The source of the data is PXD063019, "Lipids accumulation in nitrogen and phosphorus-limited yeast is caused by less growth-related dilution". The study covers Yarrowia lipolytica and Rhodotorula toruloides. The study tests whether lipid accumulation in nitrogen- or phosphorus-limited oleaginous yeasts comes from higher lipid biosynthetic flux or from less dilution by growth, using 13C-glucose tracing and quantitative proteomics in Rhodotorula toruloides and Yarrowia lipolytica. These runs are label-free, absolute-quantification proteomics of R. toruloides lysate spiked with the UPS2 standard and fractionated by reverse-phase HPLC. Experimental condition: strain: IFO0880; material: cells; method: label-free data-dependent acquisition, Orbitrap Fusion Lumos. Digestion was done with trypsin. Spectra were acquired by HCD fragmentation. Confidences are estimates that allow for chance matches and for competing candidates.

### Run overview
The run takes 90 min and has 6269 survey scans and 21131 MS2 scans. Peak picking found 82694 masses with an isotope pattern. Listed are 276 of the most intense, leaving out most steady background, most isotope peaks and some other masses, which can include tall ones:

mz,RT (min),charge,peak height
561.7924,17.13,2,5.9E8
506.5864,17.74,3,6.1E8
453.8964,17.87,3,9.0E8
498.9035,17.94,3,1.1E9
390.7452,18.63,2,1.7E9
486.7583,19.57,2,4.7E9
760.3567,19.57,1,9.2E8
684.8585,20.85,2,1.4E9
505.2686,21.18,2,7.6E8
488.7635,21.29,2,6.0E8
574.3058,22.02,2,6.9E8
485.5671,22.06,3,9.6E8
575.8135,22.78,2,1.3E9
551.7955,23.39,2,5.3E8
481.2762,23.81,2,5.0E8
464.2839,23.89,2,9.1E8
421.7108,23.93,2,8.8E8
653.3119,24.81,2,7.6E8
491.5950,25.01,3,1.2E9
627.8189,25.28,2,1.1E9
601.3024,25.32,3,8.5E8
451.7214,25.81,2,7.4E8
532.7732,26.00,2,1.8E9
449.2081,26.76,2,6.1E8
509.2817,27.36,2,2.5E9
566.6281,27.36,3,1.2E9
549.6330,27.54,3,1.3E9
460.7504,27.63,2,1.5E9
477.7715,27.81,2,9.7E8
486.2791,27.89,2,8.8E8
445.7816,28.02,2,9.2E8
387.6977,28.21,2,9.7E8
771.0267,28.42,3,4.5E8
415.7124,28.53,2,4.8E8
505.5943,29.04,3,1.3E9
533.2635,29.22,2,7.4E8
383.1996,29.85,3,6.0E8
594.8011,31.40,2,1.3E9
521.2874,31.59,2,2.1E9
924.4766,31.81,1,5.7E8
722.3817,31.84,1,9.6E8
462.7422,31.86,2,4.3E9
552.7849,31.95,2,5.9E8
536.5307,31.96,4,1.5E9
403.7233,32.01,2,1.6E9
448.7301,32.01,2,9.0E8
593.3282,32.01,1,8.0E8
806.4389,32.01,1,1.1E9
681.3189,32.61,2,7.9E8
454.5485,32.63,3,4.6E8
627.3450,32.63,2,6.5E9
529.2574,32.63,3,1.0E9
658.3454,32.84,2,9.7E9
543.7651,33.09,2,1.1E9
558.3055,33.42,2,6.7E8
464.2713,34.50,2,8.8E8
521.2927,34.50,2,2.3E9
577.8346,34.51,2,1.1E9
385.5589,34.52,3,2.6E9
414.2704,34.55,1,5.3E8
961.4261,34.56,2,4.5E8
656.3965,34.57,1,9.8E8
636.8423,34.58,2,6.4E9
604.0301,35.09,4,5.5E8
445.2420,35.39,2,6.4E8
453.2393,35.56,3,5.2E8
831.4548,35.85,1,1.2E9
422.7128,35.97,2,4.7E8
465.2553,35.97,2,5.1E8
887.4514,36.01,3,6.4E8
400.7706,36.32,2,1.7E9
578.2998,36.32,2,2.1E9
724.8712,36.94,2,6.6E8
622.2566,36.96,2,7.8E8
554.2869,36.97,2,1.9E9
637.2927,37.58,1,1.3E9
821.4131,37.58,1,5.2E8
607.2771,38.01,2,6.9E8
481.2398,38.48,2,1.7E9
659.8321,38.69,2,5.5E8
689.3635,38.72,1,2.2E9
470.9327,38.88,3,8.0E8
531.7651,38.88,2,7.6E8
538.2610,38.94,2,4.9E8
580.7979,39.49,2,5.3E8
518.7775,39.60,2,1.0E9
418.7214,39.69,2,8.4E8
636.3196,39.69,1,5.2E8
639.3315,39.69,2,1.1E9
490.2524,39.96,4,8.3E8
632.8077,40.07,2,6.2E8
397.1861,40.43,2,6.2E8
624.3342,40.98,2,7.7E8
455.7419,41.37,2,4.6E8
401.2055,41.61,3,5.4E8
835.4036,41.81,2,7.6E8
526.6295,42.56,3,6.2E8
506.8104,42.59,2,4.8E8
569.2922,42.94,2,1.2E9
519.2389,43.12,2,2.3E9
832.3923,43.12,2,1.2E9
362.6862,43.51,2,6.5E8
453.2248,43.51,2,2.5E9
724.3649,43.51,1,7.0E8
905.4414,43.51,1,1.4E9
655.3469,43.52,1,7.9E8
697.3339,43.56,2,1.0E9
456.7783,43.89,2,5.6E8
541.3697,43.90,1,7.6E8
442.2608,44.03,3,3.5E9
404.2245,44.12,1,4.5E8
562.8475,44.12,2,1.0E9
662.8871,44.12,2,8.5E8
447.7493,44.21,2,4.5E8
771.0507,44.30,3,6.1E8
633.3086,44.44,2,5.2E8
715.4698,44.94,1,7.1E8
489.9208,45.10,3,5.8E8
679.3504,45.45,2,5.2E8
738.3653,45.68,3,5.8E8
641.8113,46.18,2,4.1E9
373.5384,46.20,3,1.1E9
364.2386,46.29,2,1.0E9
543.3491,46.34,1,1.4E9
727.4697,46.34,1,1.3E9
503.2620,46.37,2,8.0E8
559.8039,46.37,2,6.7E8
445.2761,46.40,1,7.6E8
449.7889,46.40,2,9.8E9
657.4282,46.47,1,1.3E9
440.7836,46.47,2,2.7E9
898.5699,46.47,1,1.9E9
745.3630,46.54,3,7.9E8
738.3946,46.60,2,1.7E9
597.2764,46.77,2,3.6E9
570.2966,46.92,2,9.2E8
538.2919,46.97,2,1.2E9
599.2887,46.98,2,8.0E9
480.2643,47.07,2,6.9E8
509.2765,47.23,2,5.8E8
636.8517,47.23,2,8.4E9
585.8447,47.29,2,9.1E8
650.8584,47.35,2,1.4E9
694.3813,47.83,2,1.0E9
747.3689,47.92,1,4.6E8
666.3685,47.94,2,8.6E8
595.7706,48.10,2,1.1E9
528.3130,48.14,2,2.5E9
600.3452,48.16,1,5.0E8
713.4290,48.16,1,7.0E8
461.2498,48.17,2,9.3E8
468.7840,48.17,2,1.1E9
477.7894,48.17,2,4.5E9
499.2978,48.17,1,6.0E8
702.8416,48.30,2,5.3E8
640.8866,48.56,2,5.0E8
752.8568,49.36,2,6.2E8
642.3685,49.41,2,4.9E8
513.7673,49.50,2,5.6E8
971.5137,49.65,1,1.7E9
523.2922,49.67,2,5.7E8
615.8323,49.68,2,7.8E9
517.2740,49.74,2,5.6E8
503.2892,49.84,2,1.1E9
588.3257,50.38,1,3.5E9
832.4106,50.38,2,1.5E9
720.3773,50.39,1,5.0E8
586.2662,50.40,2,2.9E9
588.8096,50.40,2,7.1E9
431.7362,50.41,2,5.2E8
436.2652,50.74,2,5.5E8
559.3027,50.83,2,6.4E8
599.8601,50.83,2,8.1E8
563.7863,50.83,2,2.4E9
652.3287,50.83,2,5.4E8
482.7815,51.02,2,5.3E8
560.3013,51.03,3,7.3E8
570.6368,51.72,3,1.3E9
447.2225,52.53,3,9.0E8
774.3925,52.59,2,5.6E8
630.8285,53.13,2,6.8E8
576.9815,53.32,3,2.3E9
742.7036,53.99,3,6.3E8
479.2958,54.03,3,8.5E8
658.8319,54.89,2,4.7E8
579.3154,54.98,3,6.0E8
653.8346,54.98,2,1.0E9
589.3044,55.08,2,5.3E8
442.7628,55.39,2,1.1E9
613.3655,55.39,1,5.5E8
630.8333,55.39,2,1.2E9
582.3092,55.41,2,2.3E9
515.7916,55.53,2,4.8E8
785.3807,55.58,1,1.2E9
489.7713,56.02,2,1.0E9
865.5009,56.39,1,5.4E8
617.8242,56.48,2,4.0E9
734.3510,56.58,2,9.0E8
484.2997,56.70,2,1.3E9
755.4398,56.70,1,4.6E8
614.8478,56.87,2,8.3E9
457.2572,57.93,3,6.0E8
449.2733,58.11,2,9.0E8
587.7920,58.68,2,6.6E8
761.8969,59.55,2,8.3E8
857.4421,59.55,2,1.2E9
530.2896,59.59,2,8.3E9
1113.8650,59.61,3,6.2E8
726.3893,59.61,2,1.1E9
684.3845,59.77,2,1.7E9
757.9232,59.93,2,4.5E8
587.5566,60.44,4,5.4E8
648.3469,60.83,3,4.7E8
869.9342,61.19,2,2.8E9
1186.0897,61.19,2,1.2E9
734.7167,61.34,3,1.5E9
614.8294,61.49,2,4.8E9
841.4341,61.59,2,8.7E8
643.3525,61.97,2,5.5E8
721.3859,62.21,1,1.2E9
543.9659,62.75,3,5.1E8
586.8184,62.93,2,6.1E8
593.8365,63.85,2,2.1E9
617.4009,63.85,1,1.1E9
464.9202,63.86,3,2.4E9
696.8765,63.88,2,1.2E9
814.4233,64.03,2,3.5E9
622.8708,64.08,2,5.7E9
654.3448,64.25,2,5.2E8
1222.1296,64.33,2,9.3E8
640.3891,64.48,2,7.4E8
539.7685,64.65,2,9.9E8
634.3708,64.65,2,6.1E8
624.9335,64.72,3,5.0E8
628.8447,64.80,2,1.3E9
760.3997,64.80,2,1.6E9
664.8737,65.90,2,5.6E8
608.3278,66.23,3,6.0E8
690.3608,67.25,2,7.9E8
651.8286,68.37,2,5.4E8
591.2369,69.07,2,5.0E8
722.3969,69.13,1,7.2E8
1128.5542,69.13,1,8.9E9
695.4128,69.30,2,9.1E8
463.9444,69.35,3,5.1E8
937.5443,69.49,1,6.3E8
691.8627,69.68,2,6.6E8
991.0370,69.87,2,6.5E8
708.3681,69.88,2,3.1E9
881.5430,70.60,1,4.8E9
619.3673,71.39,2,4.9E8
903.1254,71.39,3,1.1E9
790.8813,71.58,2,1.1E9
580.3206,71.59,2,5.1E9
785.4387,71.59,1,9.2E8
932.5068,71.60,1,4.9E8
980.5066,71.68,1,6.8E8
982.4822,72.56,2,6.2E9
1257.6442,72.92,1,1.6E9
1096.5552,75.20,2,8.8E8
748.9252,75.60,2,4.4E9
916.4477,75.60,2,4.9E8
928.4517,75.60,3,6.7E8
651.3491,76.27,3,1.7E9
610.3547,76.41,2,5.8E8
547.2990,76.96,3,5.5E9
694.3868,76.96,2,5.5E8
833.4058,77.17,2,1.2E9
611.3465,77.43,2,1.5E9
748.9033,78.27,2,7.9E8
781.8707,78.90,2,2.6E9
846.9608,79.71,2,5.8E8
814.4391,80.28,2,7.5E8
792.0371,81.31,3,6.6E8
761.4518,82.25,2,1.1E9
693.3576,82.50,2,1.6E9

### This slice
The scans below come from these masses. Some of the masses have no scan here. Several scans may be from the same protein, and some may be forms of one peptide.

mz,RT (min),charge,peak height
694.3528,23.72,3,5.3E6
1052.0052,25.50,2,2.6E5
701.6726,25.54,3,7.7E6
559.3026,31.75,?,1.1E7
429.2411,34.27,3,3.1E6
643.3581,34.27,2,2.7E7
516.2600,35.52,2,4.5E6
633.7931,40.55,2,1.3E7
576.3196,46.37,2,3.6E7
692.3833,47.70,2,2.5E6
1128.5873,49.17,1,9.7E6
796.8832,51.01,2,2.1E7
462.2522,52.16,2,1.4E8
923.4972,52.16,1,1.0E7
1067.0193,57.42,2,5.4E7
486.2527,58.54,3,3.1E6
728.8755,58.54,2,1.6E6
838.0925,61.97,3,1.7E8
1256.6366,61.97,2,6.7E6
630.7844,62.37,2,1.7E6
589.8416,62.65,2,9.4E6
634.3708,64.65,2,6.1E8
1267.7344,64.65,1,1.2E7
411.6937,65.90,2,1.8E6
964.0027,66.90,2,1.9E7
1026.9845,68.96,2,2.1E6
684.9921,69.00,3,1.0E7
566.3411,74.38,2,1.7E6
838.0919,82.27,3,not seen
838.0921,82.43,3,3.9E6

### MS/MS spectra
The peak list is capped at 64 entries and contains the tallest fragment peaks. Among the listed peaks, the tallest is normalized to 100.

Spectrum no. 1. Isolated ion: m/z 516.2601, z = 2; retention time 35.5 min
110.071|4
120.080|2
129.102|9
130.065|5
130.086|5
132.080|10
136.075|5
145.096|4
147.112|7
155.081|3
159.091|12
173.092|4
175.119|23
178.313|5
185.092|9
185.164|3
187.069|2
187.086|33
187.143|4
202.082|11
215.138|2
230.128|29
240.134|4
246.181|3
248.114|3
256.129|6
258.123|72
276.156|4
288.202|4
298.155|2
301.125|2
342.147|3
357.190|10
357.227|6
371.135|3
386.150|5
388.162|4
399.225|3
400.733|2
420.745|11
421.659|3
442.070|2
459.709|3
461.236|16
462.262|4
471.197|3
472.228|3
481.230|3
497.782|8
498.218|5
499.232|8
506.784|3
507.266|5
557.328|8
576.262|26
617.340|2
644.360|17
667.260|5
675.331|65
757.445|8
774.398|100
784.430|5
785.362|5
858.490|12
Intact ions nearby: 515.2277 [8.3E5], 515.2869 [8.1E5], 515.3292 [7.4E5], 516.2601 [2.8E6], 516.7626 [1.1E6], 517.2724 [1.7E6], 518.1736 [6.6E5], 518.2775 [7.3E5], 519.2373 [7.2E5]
Labelled peaks:
- y1+, 147.11
- y2+, 276.16
- y4+, 461.24
- y5+, 576.26
- y6+, 675.33
- y7+, 774.40
- b2+, 258.12
- b3+, 357.19
- y1-H2O+, 129.10
- y1-NH3+, 130.09
- y8-NH3++, 472.23
- a2+, 230.13
- imm. W, 159.09
Candidate sequences: {"AWVVDGQEK": 0.99}
Source protein: Phosphoribosylformylglycinamidine synthase (FGENESH: predicted gene_6.483, A0A0K3CGM3)

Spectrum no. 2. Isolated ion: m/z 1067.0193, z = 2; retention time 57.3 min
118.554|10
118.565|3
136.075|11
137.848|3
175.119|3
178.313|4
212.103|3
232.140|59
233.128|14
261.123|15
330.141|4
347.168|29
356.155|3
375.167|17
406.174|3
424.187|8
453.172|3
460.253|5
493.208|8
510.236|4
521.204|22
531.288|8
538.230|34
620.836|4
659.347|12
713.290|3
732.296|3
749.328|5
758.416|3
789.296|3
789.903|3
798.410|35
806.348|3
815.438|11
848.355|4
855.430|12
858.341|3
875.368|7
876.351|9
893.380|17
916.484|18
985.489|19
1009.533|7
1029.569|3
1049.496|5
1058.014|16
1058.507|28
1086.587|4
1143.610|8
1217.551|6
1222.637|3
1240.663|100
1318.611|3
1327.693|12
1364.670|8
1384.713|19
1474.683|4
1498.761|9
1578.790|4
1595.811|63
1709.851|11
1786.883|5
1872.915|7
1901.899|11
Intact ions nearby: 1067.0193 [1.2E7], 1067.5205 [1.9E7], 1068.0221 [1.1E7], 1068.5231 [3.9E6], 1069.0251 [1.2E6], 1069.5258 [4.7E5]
Labelled peaks:
- y1+, 175.12
- y2+, 232.14
- y3+, 347.17
- y4+, 460.25
- y5+, 531.29
- y6+, 659.35
- y7+, 758.42
- y8+, 815.44
- y9+, 916.48
- y10+, 1029.57
- y11+, 1086.59
- y12+, 1143.61
- y13+, 1240.66
- y13++, 620.84
- y14+, 1327.69
- y15+, 1384.71
- y16+, 1498.76
- y17+, 1595.81
- y17++, 798.41
- y18+, 1709.85
- y18++, 855.43
- y19+, 1872.92
- y20++, 985.49
- b2+, 261.12
- b3+, 424.19
- b4+, 538.23
- b6+, 749.33
- b7+, 806.35
- b8+, 893.38
- b12+, 1217.55
- b13+, 1318.61
- b15+, 1474.68
- b18+, 1786.88
- b19+, 1901.90
- y3-NH3+, 330.14
- y17-NH3+, 1578.79
- y17-NH3++, 789.90
- b3-H2O+, 406.17
- b4-NH3+, 521.20
- b6-NH3+, 732.30
- b8-H2O+, 875.37
- b8-NH3+, 876.35
- a2+, 233.13
- a4+, 510.24
- p-H2O++, 1058.01
- p-NH3++, 1058.51
- NP internal, 212.10
- PNGS internal, 356.16
- PYN internal, 375.17
- imm. Y, 136.08
Candidate sequences: {"YPYNPNGSPGGITGVQALN[Deamidated]GR": 0.99}
Source protein: Phosphoribosylformylglycinamidine synthase (FGENESH: predicted gene_6.483, A0A0K3CGM3)

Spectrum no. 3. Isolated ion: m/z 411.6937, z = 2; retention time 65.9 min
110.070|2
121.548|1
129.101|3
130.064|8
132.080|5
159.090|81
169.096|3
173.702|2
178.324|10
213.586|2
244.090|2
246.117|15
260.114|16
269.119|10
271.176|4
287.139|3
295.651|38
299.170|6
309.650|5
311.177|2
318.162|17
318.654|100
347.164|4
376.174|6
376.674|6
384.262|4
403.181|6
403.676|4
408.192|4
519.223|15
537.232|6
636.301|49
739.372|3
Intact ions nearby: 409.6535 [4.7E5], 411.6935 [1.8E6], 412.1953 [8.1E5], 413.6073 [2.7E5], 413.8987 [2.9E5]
Labelled peaks: nothing assigned
Candidate sequences: not identified

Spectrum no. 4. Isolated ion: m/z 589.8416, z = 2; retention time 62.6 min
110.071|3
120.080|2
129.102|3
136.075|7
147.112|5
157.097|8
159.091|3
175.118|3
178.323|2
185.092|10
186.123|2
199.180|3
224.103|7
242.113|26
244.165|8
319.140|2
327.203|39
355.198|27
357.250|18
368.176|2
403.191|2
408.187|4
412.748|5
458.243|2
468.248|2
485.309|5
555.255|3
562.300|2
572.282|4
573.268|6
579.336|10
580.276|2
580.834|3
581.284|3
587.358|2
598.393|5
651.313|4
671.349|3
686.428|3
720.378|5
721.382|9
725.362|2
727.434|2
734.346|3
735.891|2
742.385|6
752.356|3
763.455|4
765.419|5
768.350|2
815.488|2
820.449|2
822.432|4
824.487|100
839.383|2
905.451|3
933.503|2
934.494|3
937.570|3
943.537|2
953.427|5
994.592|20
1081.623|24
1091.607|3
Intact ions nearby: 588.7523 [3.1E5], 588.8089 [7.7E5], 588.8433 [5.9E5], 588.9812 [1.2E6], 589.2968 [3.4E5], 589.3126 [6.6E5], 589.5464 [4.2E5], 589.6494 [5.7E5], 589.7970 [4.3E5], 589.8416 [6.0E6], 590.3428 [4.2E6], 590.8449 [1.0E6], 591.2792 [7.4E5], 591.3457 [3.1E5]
Labelled peaks:
- y1+, 147.11
- y3+, 357.25
- y5+, 485.31
- y6+, 598.39
- y7+, 727.43
- y8+, 824.49
- y8++, 412.75
- y9+, 937.57
- y10+, 994.59
- y11+, 1081.62
- b2+, 185.09
- b3+, 242.11
- b4+, 355.20
- b9+, 822.43
- y1-H2O+, 129.10
- b3-H2O+, 224.10
- a2+, 157.10
- a4+, 327.20
- p-H2O++, 580.83
- PELGA internal, 468.25
Candidate sequences: {"PSGLPELGAPLK": 0.99}
Source protein: Microtubule associated protein (AAT19DRAFT_15659, A0A2T0A7T6)

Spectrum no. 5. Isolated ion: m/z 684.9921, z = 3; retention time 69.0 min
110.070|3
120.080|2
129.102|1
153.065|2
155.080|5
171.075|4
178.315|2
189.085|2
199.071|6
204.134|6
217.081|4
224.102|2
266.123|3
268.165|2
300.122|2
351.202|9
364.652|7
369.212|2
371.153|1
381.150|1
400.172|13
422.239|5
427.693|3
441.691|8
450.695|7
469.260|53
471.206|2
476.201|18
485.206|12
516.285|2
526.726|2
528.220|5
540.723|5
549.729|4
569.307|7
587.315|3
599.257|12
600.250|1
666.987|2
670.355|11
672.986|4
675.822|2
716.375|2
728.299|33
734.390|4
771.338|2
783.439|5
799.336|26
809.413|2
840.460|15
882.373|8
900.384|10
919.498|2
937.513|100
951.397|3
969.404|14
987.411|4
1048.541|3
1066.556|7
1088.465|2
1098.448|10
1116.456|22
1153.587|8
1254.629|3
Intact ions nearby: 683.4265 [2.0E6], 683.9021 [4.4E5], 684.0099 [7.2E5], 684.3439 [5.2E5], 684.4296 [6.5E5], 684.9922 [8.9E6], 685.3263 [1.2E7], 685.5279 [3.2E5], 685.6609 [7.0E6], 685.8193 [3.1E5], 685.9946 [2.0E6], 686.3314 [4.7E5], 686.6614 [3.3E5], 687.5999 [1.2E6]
Labelled peaks:
- y2+, 204.13
- y3+, 351.20
- y4+, 422.24
- y5+, 569.31
- y6+, 670.36
- y7+, 783.44
- y8+, 840.46
- y9+, 937.51
- y9++, 469.26
- y10+, 1066.56
- y11+, 1153.59
- y12+, 1254.63
- b2+, 266.12
- b3+, 381.15
- b4+, 528.22
- b5+, 599.26
- b6+, 728.30
- b6++, 364.65
- b7+, 799.34
- b7++, 400.17
- b8+, 900.38
- b8++, 450.70
- b9+, 987.41
- b10+, 1116.46
- y1-H2O+, 129.10
- y9-H2O+, 919.50
- y10-H2O+, 1048.54
- b8-H2O+, 882.37
- b8-H2O++, 441.69
- b9-H2O+, 969.40
- b9-H2O++, 485.21
- b10-H2O+, 1098.45
- b10-H2O++, 549.73
- a7+, 771.34
- a10+, 1088.47
- PG internal, 155.08
- TS-H2O internal, 171.08
- TS internal, 189.09
- SE-H2O internal, 199.07
- SE internal, 217.08
- PGL internal, 268.17
- PGLT internal, 369.21
- SEPG internal, 371.15
- PGLTF internal, 516.29
- PGLTFA internal, 587.32
- imm. H, 110.07
- imm. F, 120.08
Candidate sequences: {"HQDFAEATSEPGLTFAFGK": 0.99}
Source protein: Aspartyl proteinase (AAT19DRAFT_9950, A0A2T0A1H4)

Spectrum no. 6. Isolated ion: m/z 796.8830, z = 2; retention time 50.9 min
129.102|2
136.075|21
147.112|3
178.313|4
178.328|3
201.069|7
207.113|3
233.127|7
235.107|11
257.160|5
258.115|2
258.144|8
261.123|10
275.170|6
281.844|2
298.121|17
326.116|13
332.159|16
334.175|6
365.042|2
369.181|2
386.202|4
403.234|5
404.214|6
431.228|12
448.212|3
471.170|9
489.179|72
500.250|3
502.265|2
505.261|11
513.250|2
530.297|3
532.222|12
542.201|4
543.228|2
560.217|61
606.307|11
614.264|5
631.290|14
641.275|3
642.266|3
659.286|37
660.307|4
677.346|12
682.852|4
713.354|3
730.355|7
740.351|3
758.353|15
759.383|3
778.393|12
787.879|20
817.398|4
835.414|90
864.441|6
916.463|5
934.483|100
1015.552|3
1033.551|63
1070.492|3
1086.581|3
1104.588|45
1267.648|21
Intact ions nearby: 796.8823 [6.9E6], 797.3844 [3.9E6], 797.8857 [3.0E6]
Labelled peaks:
- y1+, 147.11
- y2+, 275.17
- y3+, 404.21
- y4+, 505.26
- y5+, 606.31
- y6+, 677.35
- y7+, 778.39
- y8+, 835.41
- y9+, 934.48
- y10+, 1033.55
- y11+, 1104.59
- y12+, 1267.65
- y13++, 682.85
- b2+, 326.12
- b3+, 489.18
- b4+, 560.22
- b5+, 659.29
- b6+, 758.35
- y1-H2O+, 129.10
- y2-H2O+, 257.16
- y2-NH3+, 258.14
- y3-H2O+, 386.20
- y8-H2O+, 817.40
- y11-H2O+, 1086.58
- b3-H2O+, 471.17
- b4-H2O+, 542.20
- b5-H2O+, 641.28
- b10-H2O+, 1070.49
- a1+, 201.07
- a2+, 298.12
- a4+, 532.22
- a5+, 631.29
- a6+, 730.36
- p-H2O++, 787.88
- YA-CO internal, 207.11
- PY-CO internal, 233.13
- YA internal, 235.11
- PY internal, 261.12
- PYA internal, 332.16
- YAV internal, 334.18
- PYAV internal, 431.23
- PYAVV internal, 530.30
- imm. Y, 136.08
Candidate sequences: {"C[Nethylmaleimide]PYAVVGTATTEQK": 0.99}
Source protein: Phosphoribosylformylglycinamidine synthase (FGENESH: predicted gene_6.483, A0A0K3CGM3)

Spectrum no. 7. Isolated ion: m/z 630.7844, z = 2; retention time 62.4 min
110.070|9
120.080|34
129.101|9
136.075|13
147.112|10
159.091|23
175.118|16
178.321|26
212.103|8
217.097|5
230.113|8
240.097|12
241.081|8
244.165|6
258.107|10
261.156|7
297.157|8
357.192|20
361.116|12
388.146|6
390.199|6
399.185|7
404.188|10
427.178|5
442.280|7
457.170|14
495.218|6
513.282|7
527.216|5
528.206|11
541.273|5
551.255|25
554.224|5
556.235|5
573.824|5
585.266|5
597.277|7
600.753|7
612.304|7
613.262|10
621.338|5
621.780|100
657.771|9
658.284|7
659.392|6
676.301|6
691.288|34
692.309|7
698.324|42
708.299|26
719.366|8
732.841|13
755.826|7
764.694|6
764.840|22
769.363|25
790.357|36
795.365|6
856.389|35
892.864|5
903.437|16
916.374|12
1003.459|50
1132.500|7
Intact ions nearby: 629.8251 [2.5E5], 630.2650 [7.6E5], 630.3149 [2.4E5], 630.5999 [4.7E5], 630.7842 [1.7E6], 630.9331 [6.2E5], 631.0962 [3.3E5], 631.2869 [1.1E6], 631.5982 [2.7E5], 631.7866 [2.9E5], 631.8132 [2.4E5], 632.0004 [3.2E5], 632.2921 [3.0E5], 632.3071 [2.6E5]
Labelled peaks:
- y1+, 175.12
- y3+, 404.19
- y4+, 551.26
- y5+, 698.32
- y6+, 769.36
- y7+, 856.39
- y8+, 1003.46
- y9+, 1132.50
- b2+, 258.11
- b2-H2O+, 240.10
- b2-NH3+, 241.08
- b3-NH3+, 388.15
- a2+, 230.11
- p-H2O++, 621.78
- imm. F, 120.08
Candidate sequences: {"QEFSAFFNDR": 0.99}
Source protein: Phosphoribosylformylglycinamidine synthase (FGENESH: predicted gene_6.483, A0A0K3CGM3)

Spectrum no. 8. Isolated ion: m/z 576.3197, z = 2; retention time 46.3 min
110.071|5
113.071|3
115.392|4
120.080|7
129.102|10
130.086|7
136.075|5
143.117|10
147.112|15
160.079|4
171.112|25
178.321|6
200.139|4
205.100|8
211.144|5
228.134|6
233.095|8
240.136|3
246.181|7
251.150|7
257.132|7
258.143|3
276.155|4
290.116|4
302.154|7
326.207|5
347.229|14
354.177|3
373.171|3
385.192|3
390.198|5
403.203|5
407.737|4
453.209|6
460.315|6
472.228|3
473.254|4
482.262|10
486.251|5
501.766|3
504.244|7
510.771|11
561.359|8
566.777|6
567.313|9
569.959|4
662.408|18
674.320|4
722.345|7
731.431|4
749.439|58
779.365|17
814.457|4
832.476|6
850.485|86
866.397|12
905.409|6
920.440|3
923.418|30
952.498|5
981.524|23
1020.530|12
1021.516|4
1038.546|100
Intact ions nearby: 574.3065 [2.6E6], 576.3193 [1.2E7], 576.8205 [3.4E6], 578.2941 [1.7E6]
Labelled peaks:
- y1+, 147.11
- y2+, 246.18
- y3+, 347.23
- y4+, 460.32
- y5+, 561.36
- y6+, 662.41
- y7+, 749.44
- y8+, 850.49
- y9+, 981.52
- y10+, 1038.55
- b2+, 171.11
- b3+, 302.15
- b4+, 403.20
- y1-H2O+, 129.10
- y1-NH3+, 130.09
- y7-H2O+, 731.43
- y8-H2O+, 832.48
- y9-H2O++, 482.26
- y10-H2O+, 1020.53
- y10-NH3+, 1021.52
- y10-H2O++, 510.77
- b4-H2O+, 385.19
- b7-H2O+, 674.32
- a2+, 143.12
- p-H2O++, 567.31
- MT-CO internal, 205.10
- MT internal, 233.10
- GMT internal, 290.12
Candidate sequences: {"IGMTSTTITVK": 0.99}
Source protein: Microtubule associated protein (AAT19DRAFT_15659, A0A2T0A7T6)

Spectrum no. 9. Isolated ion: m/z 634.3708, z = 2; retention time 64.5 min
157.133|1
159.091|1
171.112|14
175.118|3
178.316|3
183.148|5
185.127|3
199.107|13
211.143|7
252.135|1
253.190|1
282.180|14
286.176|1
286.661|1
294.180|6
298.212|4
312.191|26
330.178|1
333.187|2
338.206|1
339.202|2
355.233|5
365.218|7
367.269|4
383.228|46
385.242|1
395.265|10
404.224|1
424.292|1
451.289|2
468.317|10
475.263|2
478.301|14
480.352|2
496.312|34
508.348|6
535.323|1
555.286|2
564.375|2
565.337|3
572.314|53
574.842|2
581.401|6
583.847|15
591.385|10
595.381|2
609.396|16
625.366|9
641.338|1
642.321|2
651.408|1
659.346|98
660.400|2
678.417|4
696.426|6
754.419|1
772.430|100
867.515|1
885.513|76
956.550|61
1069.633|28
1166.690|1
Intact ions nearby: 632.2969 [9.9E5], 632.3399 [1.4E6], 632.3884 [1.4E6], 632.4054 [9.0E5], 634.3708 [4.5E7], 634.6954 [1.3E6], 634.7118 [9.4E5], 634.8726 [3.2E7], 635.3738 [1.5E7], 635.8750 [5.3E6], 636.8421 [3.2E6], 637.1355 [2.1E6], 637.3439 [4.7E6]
Labelled peaks:
- y1+, 175.12
- y3+, 333.19
- y4+, 404.22
- y5+, 475.26
- y6+, 572.31
- y6++, 286.66
- y7+, 659.35
- y7++, 330.18
- y8+, 772.43
- y9+, 885.51
- y10+, 956.55
- y11+, 1069.63
- y11++, 535.32
- y12+, 1166.69
- y12++, 583.85
- b2+, 199.11
- b3+, 312.19
- b4+, 383.23
- b5+, 496.31
- b6+, 609.40
- b7+, 696.43
- y6-NH3+, 555.29
- y7-H2O+, 641.34
- y7-NH3+, 642.32
- y8-H2O+, 754.42
- y12-H2O++, 574.84
- b3-H2O+, 294.18
- b4-H2O+, 365.22
- b5-H2O+, 478.30
- b6-H2O+, 591.39
- b7-H2O+, 678.42
- a2+, 171.11
- a4+, 355.23
- a5+, 468.32
- a6+, 581.40
- p-H2O++, 625.37
- LA-CO internal, 157.13
- PL-CO internal, 183.15
- LA internal, 185.13
- PL internal, 211.14
- PLA internal, 282.18
- LAL internal, 298.21
- ALLS internal, 385.24
- PLAL internal, 395.27
- PLALL internal, 508.35
- PLALLS internal, 595.38
Candidate sequences: {"TPLALLSPAASAR": 0.99}
Source protein: Phosphoribosylformylglycinamidine synthase (FGENESH: predicted gene_6.483, A0A0K3CGM3)

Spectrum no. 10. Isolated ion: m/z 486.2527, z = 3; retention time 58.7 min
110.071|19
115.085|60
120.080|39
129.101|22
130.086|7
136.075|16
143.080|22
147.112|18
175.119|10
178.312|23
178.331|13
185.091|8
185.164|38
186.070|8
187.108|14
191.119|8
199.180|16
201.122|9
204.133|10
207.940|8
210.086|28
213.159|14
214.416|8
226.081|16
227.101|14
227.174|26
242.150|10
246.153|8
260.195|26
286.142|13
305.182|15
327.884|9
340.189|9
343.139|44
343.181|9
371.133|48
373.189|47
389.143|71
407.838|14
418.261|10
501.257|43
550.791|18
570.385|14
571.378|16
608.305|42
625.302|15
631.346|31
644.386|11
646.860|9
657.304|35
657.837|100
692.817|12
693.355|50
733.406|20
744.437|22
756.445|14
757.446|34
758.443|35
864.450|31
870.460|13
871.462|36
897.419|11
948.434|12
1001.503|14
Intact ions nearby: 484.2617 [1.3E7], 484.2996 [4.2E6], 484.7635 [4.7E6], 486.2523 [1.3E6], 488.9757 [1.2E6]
Labelled peaks:
- y1+, 147.11
- y2+, 204.13
- y3+, 305.18
- y4+, 418.26
- y7+, 733.41
- y8+, 864.45
- y9+, 1001.50
- y9++, 501.26
- y10++, 550.79
- y11++, 608.31
- y12++, 657.84
- y13++, 693.36
- b2+, 143.08
- b3+, 242.15
- y1-H2O+, 129.10
- y1-NH3+, 130.09
- y2-NH3+, 187.11
- y4-NH3++, 201.12
- a2+, 115.09
- imm. H, 110.07
Candidate sequences: {"AAVDVHMSDLITGK": 0.99}
Source protein: Phosphoribosylformylglycinamidine synthase (FGENESH: predicted gene_6.483, A0A0K3CGM3)

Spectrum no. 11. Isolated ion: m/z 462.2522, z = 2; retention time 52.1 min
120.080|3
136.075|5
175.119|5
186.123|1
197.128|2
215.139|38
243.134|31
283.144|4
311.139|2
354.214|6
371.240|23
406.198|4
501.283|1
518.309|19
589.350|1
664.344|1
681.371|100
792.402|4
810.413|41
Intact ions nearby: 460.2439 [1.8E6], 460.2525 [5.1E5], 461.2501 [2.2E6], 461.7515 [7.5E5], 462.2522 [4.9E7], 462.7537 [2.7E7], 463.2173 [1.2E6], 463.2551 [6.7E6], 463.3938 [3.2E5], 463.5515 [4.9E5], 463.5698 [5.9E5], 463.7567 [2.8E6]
Labelled peaks:
- y1+, 175.12
- y3+, 371.24
- y4+, 518.31
- y5+, 681.37
- y6+, 810.41
- b2+, 243.13
- b3+, 406.20
- y3-NH3+, 354.21
- y4-NH3+, 501.28
- y5-NH3+, 664.34
- y6-H2O+, 792.40
- a2+, 215.14
- PV internal, 197.13
- YF-CO internal, 283.14
- YF internal, 311.14
- imm. F, 120.08
- imm. Y, 136.08
Candidate sequences: {"IEYFPVR": 0.99}
Source protein: Aspartyl proteinase (AAT19DRAFT_9950, A0A2T0A1H4)

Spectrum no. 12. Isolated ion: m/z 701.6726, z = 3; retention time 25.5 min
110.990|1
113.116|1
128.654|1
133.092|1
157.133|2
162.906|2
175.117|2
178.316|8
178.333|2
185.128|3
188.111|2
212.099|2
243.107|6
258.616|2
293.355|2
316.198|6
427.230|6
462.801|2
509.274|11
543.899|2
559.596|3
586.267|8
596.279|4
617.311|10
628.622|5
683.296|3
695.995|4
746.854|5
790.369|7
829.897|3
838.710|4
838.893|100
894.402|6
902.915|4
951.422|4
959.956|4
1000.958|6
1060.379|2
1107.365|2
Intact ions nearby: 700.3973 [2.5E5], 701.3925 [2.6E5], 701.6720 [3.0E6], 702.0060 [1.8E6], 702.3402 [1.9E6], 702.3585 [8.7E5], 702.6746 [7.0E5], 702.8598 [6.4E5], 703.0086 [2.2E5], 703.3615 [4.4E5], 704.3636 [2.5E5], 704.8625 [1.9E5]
Labelled peaks:
- y1+, 175.12
- y10++, 509.27
- y12++, 617.31
- y15++, 746.85
- y16++, 790.37
- y17++, 838.89
- y18++, 902.92
- y19++, 959.96
- b2+, 185.13
- b4+, 427.23
- y17-H2O++, 829.90
- y18-NH3++, 894.40
- y19-NH3++, 951.42
- a2+, 157.13
- p-NH3+++, 696.00
- NQ internal, 243.11
Candidate sequences: {"LANQPSGSDTN[Deamidated]GRPSSSALSR": 0.85}
Source protein: Microtubule associated protein (AAT19DRAFT_15659, A0A2T0A7T6)

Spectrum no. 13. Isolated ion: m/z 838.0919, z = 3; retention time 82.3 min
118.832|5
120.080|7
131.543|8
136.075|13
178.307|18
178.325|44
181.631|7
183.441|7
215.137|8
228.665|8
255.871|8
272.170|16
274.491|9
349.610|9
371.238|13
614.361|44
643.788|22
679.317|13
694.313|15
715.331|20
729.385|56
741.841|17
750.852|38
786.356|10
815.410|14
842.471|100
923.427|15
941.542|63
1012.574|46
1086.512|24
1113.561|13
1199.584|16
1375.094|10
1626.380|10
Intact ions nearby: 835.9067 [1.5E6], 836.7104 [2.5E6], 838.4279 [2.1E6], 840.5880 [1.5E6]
Labelled peaks:
- y2+, 272.17
- y3+, 371.24
- y6+, 614.36
- y7+, 729.39
- y8+, 842.47
- y9+, 941.54
- y10+, 1012.57
- b2+, 215.14
- b10+, 1113.56
- b13++, 715.33
- b14++, 750.85
- b15++, 786.36
- b14-H2O++, 741.84
- imm. Y, 136.08
Candidate sequences: {"LTPEHTISAYSDNAAVIDGSVVPR": 0.90}
Source protein: Phosphoribosylformylglycinamidine synthase (FGENESH: predicted gene_6.483, A0A0K3CGM3)

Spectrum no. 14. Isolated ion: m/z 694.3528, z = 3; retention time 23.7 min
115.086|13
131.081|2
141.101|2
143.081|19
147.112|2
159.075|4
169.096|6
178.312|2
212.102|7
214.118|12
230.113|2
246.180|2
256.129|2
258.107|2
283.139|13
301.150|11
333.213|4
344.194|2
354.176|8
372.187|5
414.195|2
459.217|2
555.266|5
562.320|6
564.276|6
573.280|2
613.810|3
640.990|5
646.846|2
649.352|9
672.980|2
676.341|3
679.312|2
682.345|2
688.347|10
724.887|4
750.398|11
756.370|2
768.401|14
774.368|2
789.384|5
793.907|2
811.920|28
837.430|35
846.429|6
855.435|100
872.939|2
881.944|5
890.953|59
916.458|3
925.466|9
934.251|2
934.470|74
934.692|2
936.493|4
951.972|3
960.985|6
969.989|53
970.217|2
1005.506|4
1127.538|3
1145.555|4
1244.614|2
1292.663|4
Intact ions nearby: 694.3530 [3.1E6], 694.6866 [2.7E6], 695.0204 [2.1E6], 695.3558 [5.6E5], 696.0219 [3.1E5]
Labelled peaks:
- y1+, 147.11
- y2+, 246.18
- y3+, 333.21
- y6+, 562.32
- y7+, 649.35
- y8+, 750.40
- y9+, 837.43
- y10+, 936.49
- y14+, 1292.66
- y15++, 724.89
- y16++, 768.40
- y17++, 811.92
- y18++, 855.44
- y19++, 890.95
- y20++, 934.47
- y21++, 969.99
- y22++, 1005.51
- b2+, 143.08
- b3+, 214.12
- b4+, 301.15
- b5+, 372.19
- b6+, 459.22
- b9+, 789.38
- b13+, 1145.56
- b13++, 573.28
- b14+, 1244.61
- y18-H2O++, 846.43
- y19-H2O++, 881.94
- y20-H2O++, 925.47
- y21-H2O++, 960.99
- b4-H2O+, 283.14
- b5-H2O+, 354.18
- b13-H2O+, 1127.54
- b13-H2O++, 564.28
- b14-H2O++, 613.81
- a2+, 115.09
- a5+, 344.19
- p-H2O+++, 688.35
- AS-CO internal, 131.08
- PA-CO internal, 141.10
- AS internal, 159.08
- PA internal, 169.10
- AAS-H2O internal, 212.10
- AAS internal, 230.11
- PAS internal, 256.13
Candidate sequences: {"AAASASSSRPASTVSTSSAASVK": 0.99}
Source protein: Microtubule associated protein (AAT19DRAFT_15659, A0A2T0A7T6)

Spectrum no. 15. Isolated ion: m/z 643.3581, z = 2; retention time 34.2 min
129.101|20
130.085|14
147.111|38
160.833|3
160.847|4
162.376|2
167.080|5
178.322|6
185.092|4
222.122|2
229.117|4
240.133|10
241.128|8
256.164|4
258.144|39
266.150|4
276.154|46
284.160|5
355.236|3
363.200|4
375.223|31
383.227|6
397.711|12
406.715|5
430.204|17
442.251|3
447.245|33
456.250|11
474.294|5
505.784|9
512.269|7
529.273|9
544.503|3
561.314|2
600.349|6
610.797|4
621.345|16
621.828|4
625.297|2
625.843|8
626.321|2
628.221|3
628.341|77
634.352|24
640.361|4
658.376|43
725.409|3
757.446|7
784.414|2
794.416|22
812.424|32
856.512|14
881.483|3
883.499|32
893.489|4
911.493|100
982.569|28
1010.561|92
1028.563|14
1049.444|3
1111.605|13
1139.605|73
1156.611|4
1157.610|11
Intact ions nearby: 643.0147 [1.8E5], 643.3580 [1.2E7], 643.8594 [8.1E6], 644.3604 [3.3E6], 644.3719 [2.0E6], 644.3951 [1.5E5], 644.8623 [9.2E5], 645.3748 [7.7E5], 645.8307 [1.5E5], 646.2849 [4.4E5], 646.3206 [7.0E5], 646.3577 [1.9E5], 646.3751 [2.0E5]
Labelled peaks:
- y1+, 147.11
- y2+, 276.15
- y3+, 375.22
- y4+, 474.29
- y6+, 658.38
- y7+, 757.45
- y8+, 856.51
- y10+, 1028.56
- b4+, 430.20
- b5+, 529.27
- b6+, 628.34
- b7++, 363.20
- b8+, 812.42
- b8++, 406.72
- b9+, 911.49
- b9++, 456.25
- b10+, 1010.56
- b10++, 505.78
- b11+, 1139.61
- y1-H2O+, 129.10
- y1-NH3+, 130.09
- y2-H2O+, 258.14
- y6-H2O+, 640.36
- b2-NH3+, 241.13
- b8-H2O+, 794.42
- b8-H2O++, 397.71
- b9-H2O+, 893.49
- b9-H2O++, 447.25
- a6+, 600.35
- a9+, 883.50
- a10+, 982.57
- a11+, 1111.61
- p-H2O++, 634.35
- PS-H2O internal, 167.08
- PS internal, 185.09
- VE internal, 229.12
- VPS-H2O internal, 266.15
- VPS internal, 284.16
- VVPS internal, 383.23
- PSVVE internal, 512.27
Candidate sequences: {"TRGDVVPSVVEK": 0.99}
Source protein: Microtubule associated protein (AAT19DRAFT_15659, A0A2T0A7T6)

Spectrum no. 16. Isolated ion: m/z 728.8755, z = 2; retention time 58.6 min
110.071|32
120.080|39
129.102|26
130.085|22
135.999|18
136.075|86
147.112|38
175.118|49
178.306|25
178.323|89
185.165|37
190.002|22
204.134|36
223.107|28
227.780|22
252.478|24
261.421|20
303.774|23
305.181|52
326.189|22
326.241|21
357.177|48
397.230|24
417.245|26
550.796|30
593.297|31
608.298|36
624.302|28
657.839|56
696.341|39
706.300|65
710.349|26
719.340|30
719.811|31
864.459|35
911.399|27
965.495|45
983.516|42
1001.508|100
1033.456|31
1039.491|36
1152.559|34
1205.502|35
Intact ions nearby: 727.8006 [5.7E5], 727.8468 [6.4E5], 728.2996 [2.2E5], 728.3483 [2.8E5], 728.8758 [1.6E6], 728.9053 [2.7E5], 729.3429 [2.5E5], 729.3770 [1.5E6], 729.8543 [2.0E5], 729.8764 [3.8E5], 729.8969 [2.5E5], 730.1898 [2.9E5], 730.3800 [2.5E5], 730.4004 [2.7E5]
Same neutral mass as scan 10, at another charge and at about the same time. Recurring here: that scan's y1+, y2+, y3+, y8+, y9+, y10++, y11++ and y12++.
Labelled peaks:
- y1+, 147.11
- y2+, 204.13
- y3+, 305.18
- y8+, 864.46
- y9+, 1001.51
- y10++, 550.80
- y11++, 608.30
- y12++, 657.84
- b4+, 357.18
- b6+, 593.30
- b10+, 1039.49
- b11+, 1152.56
- y1-H2O+, 129.10
- y1-NH3+, 130.09
- y9-H2O+, 983.52
- imm. H, 110.07
Candidate sequences: {"AAVDVHMSDLITGK": 0.99}
Source protein: Phosphoribosylformylglycinamidine synthase (FGENESH: predicted gene_6.483, A0A0K3CGM3)

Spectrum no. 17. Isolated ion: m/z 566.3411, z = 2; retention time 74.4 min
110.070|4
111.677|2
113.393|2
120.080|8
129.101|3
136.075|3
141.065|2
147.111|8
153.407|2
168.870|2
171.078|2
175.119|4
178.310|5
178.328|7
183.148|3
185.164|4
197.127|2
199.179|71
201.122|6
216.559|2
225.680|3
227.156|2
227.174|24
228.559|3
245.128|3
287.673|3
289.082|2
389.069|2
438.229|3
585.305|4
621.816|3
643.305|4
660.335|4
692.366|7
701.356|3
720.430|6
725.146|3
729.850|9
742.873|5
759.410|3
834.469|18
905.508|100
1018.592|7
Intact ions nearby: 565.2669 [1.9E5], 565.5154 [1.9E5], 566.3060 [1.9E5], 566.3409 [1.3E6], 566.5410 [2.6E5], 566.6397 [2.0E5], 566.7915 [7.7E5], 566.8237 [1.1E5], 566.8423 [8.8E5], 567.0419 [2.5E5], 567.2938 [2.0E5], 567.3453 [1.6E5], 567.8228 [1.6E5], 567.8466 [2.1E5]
Labelled peaks:
- y1+, 147.11
- y6+, 720.43
- y7+, 834.47
- y8+, 905.51
- y9+, 1018.59
- b2+, 227.17
- y1-H2O+, 129.10
- a2+, 199.18
- imm. F, 120.08
Candidate sequences: {"LIANFDLVVK": 0.85}
Source protein: Microtubule associated protein (AAT19DRAFT_15659, A0A2T0A7T6)

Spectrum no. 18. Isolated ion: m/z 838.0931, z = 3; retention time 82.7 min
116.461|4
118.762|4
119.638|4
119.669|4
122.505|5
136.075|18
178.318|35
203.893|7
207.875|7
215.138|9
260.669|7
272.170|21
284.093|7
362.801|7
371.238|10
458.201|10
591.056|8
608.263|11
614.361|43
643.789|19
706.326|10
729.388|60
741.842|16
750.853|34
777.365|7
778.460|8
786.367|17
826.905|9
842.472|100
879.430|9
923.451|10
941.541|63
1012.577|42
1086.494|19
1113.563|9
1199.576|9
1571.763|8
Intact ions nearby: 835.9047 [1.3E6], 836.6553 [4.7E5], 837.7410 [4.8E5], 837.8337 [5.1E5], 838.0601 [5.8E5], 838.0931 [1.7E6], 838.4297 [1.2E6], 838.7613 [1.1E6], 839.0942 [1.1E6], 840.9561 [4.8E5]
Same precursor as scan 13 and at about the same time. Shared peaks include scan 13's b15++, y2+, y3+, y6+, y7+, y8+, y9+ and y10+.
Labelled peaks:
- y2+, 272.17
- y3+, 371.24
- y6+, 614.36
- y7+, 729.39
- y8+, 842.47
- y9+, 941.54
- y10+, 1012.58
- b2+, 215.14
- b10+, 1113.56
- b14++, 750.85
- b15++, 786.37
- b13-H2O++, 706.33
- b14-H2O++, 741.84
- b15-H2O++, 777.37
- b16-H2O++, 826.91
- imm. Y, 136.08
Candidate sequences: {"LTPEHTISAYSDNAAVIDGSVVPR": 0.90}
Source protein: Phosphoribosylformylglycinamidine synthase (FGENESH: predicted gene_6.483, A0A0K3CGM3)

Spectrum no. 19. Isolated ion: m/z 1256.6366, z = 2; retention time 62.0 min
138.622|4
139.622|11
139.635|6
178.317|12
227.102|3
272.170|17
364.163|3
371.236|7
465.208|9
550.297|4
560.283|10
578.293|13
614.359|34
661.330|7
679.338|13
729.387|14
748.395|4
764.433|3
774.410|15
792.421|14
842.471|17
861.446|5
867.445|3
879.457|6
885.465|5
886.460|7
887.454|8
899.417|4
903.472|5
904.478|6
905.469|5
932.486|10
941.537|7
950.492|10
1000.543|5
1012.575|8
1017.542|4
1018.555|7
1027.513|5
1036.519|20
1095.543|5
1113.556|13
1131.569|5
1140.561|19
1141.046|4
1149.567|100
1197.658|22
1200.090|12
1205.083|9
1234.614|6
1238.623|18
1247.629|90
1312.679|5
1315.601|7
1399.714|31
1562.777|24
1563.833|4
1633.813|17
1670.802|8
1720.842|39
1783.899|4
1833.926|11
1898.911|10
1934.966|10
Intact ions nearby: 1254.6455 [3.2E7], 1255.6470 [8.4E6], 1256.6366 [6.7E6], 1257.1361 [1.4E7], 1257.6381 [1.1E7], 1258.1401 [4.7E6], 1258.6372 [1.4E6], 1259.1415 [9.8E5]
Same neutral mass as scan 18, at another charge, but 21 min earlier. The peaks in common include that scan's b10+, y2+, y3+, y6+, y7+, y8+, y9+ and y10+.
Labelled peaks:
- y2+, 272.17
- y3+, 371.24
- y6+, 614.36
- y7+, 729.39
- y8+, 842.47
- y9+, 941.54
- y10+, 1012.58
- y12+, 1197.66
- y13+, 1312.68
- y14+, 1399.71
- y15+, 1562.78
- y16+, 1633.81
- y17+, 1720.84
- y18+, 1833.93
- y19+, 1934.97
- y20++, 1036.52
- y22++, 1149.57
- y23++, 1200.09
- b5+, 578.29
- b6+, 679.34
- b7+, 792.42
- b8+, 879.46
- b9+, 950.49
- b10+, 1113.56
- b12+, 1315.60
- b16+, 1670.80
- b18+, 1898.91
- y20-H2O++, 1027.51
- y22-H2O++, 1140.56
- y22-NH3++, 1141.05
- b5-H2O+, 560.28
- b6-H2O+, 661.33
- b7-H2O+, 774.41
- b8-H2O+, 861.45
- b9-H2O+, 932.49
- b10-H2O+, 1095.54
- a5+, 550.30
- p-H2O++, 1247.63
- PE internal, 227.10
- PEH internal, 364.16
- TPEH internal, 465.21
Candidate sequences: {"LTPEHTISAYSDNAAVIDGSVVPR": 0.99}
Source protein: Phosphoribosylformylglycinamidine synthase (FGENESH: predicted gene_6.483, A0A0K3CGM3)

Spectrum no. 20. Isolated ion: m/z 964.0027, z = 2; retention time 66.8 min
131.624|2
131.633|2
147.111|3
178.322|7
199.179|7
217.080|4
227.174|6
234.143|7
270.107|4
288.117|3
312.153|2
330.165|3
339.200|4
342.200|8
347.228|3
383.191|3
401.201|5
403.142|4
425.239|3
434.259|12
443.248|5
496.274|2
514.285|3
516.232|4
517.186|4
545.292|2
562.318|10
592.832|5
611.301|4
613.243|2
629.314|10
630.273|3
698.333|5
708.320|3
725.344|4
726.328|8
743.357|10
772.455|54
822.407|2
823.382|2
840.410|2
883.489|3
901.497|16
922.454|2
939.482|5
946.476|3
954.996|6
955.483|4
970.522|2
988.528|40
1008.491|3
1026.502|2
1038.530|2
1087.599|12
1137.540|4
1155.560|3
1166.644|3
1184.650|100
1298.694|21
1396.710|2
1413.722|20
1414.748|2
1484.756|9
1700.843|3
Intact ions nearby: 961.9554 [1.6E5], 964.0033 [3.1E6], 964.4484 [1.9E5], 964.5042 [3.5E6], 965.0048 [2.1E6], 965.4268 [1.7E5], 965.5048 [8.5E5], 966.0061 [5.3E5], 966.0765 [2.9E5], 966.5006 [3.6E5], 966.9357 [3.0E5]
Labelled peaks:
- y1+, 147.11
- y2+, 234.14
- y3+, 347.23
- y4+, 434.26
- y5+, 562.32
- y7+, 772.46
- y8+, 901.50
- y9+, 988.53
- y10+, 1087.60
- y11+, 1184.65
- y11++, 592.83
- y12+, 1298.69
- y13+, 1413.72
- y14+, 1484.76
- y16+, 1700.84
- b2+, 227.17
- b3+, 342.20
- b4+, 443.25
- b5+, 514.29
- b6+, 629.31
- b7+, 743.36
- b8+, 840.41
- b9+, 939.48
- b10+, 1026.50
- b11+, 1155.56
- y5-NH3+, 545.29
- y8-H2O+, 883.49
- y9-H2O+, 970.52
- y11-H2O+, 1166.64
- y13-NH3+, 1396.71
- b4-H2O+, 425.24
- b5-H2O+, 496.27
- b6-H2O+, 611.30
- b7-H2O+, 725.34
- b7-NH3+, 726.33
- b8-H2O+, 822.41
- b8-NH3+, 823.38
- b9-NH3+, 922.45
- b10-H2O+, 1008.49
- b11-H2O+, 1137.54
- a2+, 199.18
- p-H2O++, 955.00
- p-NH3++, 955.48
- DT internal, 217.08
- DTA-H2O internal, 270.11
- DTA internal, 288.12
- LDT-H2O internal, 312.15
- LDT internal, 330.17
- PIQ internal, 339.20
- LDTA internal, 401.20
- DTAD internal, 403.14
Candidate sequences: {"LLDTADNPVSEPIQSLSK": 0.99}
Source protein: Microtubule associated protein (AAT19DRAFT_15659, A0A2T0A7T6)

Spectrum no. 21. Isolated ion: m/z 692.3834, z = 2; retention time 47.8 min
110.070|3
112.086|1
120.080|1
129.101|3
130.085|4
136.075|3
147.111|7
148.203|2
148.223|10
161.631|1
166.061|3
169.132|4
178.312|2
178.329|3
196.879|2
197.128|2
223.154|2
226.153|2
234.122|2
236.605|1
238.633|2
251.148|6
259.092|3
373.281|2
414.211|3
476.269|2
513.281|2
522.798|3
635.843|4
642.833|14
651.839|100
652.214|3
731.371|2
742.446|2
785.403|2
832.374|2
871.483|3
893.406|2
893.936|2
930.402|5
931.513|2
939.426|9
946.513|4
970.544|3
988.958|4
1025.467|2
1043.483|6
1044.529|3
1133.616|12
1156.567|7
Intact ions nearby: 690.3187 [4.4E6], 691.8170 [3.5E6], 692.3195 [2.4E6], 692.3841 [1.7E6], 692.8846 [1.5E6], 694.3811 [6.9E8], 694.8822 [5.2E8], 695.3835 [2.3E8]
Labelled peaks:
- y1+, 147.11
- y8+, 742.45
- y9+, 871.48
- y10+, 970.54
- y11+, 1133.62
- y12++, 635.84
- b2+, 251.15
- b3+, 414.21
- b4+, 513.28
- y1-H2O+, 129.10
- y1-NH3+, 130.09
- a2+, 223.15
- imm. H, 110.07
- imm. Y, 136.08
Candidate sequences: {"IHYVEPVSLAAGK": 0.99}
Source protein: Phosphoribosylformylglycinamidine synthase (FGENESH: predicted gene_6.483, A0A0K3CGM3)

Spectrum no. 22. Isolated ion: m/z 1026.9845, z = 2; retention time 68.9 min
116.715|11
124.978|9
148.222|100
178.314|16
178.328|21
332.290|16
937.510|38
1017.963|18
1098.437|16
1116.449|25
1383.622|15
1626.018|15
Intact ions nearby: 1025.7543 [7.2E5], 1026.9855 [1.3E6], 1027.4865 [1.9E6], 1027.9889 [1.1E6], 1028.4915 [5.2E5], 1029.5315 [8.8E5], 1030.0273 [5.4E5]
Labelled peaks:
- y9+, 937.51
- b10+, 1116.45
- b13+, 1383.62
- b10-H2O+, 1098.44
- p-H2O++, 1017.96
Candidate sequences: {"HQDFAEATSEPGLTFAFGK": 0.60}
Source protein: Aspartyl proteinase (AAT19DRAFT_9950, A0A2T0A1H4), if the peptide is right

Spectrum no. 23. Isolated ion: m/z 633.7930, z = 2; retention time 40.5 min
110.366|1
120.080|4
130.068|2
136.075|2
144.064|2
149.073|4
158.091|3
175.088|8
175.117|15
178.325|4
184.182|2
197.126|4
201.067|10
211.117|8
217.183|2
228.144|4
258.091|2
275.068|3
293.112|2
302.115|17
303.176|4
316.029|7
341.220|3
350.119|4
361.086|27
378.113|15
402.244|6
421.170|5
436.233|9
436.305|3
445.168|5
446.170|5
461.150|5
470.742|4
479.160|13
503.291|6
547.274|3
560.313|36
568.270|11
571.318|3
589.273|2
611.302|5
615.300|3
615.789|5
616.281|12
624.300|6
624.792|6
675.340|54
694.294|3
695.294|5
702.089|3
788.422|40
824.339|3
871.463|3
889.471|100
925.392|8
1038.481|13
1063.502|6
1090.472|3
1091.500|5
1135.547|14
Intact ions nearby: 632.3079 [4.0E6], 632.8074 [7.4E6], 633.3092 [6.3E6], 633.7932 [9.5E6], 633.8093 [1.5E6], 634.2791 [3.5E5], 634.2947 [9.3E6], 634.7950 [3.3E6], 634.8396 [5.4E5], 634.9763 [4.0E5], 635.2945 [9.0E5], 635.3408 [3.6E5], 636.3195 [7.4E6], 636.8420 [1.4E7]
Labelled peaks:
- y1+, 175.12
- y2+, 303.18
- y3+, 402.24
- y4+, 503.29
- y5+, 560.31
- y6+, 675.34
- y7+, 788.42
- y8+, 889.47
- y1-NH3+, 158.09
- y8-H2O+, 871.46
- y8-H2O++, 436.23
Candidate sequences: {"M[Oxidation]C[Nethylmaleimide]TLDGTVQR picked at isotope +2": 0.90}
Source protein: Phosphoribosylformylglycinamidine synthase (FGENESH: predicted gene_6.483, A0A0K3CGM3)

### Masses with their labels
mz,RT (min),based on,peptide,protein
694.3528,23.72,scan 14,AAASASSSRPASTVSTSSAASVK,Microtubule associated protein (A0A2T0A7T6)
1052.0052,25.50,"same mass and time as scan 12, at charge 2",LANQPSGSDTN[Deamidated]GRPSSSALSR,Microtubule associated protein (A0A2T0A7T6)
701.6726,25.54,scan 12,LANQPSGSDTN[Deamidated]GRPSSSALSR,Microtubule associated protein (A0A2T0A7T6)
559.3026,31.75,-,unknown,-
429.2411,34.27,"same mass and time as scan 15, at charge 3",TRGDVVPSVVEK,Microtubule associated protein (A0A2T0A7T6)
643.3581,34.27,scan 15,TRGDVVPSVVEK,Microtubule associated protein (A0A2T0A7T6)
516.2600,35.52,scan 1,AWVVDGQEK,Phosphoribosylformylglycinamidine synthase (A0A0K3CGM3)
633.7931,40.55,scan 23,M[Oxidation]C[Nethylmaleimide]TLDGTVQR picked at isotope +2,Phosphoribosylformylglycinamidine synthase (A0A0K3CGM3)
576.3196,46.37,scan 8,IGMTSTTITVK,Microtubule associated protein (A0A2T0A7T6)
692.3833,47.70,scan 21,IHYVEPVSLAAGK,Phosphoribosylformylglycinamidine synthase (A0A0K3CGM3)
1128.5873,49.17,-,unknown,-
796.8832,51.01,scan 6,C[Nethylmaleimide]PYAVVGTATTEQK,Phosphoribosylformylglycinamidine synthase (A0A0K3CGM3)
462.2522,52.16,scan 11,IEYFPVR,Aspartyl proteinase (A0A2T0A1H4)
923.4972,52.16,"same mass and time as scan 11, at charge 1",IEYFPVR,Aspartyl proteinase (A0A2T0A1H4)
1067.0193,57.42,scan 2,YPYNPNGSPGGITGVQALN[Deamidated]GR,Phosphoribosylformylglycinamidine synthase (A0A0K3CGM3)
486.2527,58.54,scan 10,AAVDVHMSDLITGK,Phosphoribosylformylglycinamidine synthase (A0A0K3CGM3)
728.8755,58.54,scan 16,AAVDVHMSDLITGK,Phosphoribosylformylglycinamidine synthase (A0A0K3CGM3)
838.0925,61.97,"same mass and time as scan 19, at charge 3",LTPEHTISAYSDNAAVIDGSVVPR,Phosphoribosylformylglycinamidine synthase (A0A0K3CGM3)
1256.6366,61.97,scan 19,LTPEHTISAYSDNAAVIDGSVVPR,Phosphoribosylformylglycinamidine synthase (A0A0K3CGM3)
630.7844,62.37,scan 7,QEFSAFFNDR,Phosphoribosylformylglycinamidine synthase (A0A0K3CGM3)
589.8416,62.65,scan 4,PSGLPELGAPLK,Microtubule associated protein (A0A2T0A7T6)
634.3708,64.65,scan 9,TPLALLSPAASAR,Phosphoribosylformylglycinamidine synthase (A0A0K3CGM3)
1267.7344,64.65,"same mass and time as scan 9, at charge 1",TPLALLSPAASAR,Phosphoribosylformylglycinamidine synthase (A0A0K3CGM3)
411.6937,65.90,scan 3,unknown,-
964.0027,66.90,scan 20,LLDTADNPVSEPIQSLSK,Microtubule associated protein (A0A2T0A7T6)
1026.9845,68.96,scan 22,HQDFAEATSEPGLTFAFGK (uncertain),"Aspartyl proteinase (A0A2T0A1H4), if the peptide is right"
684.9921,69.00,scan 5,HQDFAEATSEPGLTFAFGK,Aspartyl proteinase (A0A2T0A1H4)
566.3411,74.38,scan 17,LIANFDLVVK,Microtubule associated protein (A0A2T0A7T6)
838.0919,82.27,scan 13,LTPEHTISAYSDNAAVIDGSVVPR,Phosphoribosylformylglycinamidine synthase (A0A0K3CGM3)
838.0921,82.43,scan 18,LTPEHTISAYSDNAAVIDGSVVPR,Phosphoribosylformylglycinamidine synthase (A0A0K3CGM3)

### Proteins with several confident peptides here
- Scans 1, 2, 6, 7, 9, 10, 13, 16, 18, 19, 21 and 23: 9 peptides of Phosphoribosylformylglycinamidine synthase (FGENESH: predicted gene_6.483, A0A0K3CGM3). These scans cover residues 37-49, 116-125, 254-262, 276-299, 610-623, 752-764, 1134-1147, 1186-1195 and 1304-1324 of its 1370 residues.
- Scans 4, 8, 12, 14, 15, 17 and 20: 7 peptides of Microtubule associated protein (AAT19DRAFT_15659, A0A2T0A7T6). These scans cover residues 475-486, 1352-1363, 1633-1655, 1753-1762, 1768-1778, 2160-2177 and 2324-2344 of its 2527 residues.
- Scans 5 and 11: 2 peptides of Aspartyl proteinase (AAT19DRAFT_9950, A0A2T0A1H4). These scans cover residues 187-205 and 267-273 of its 413 residues. Scan 22 may belong here too.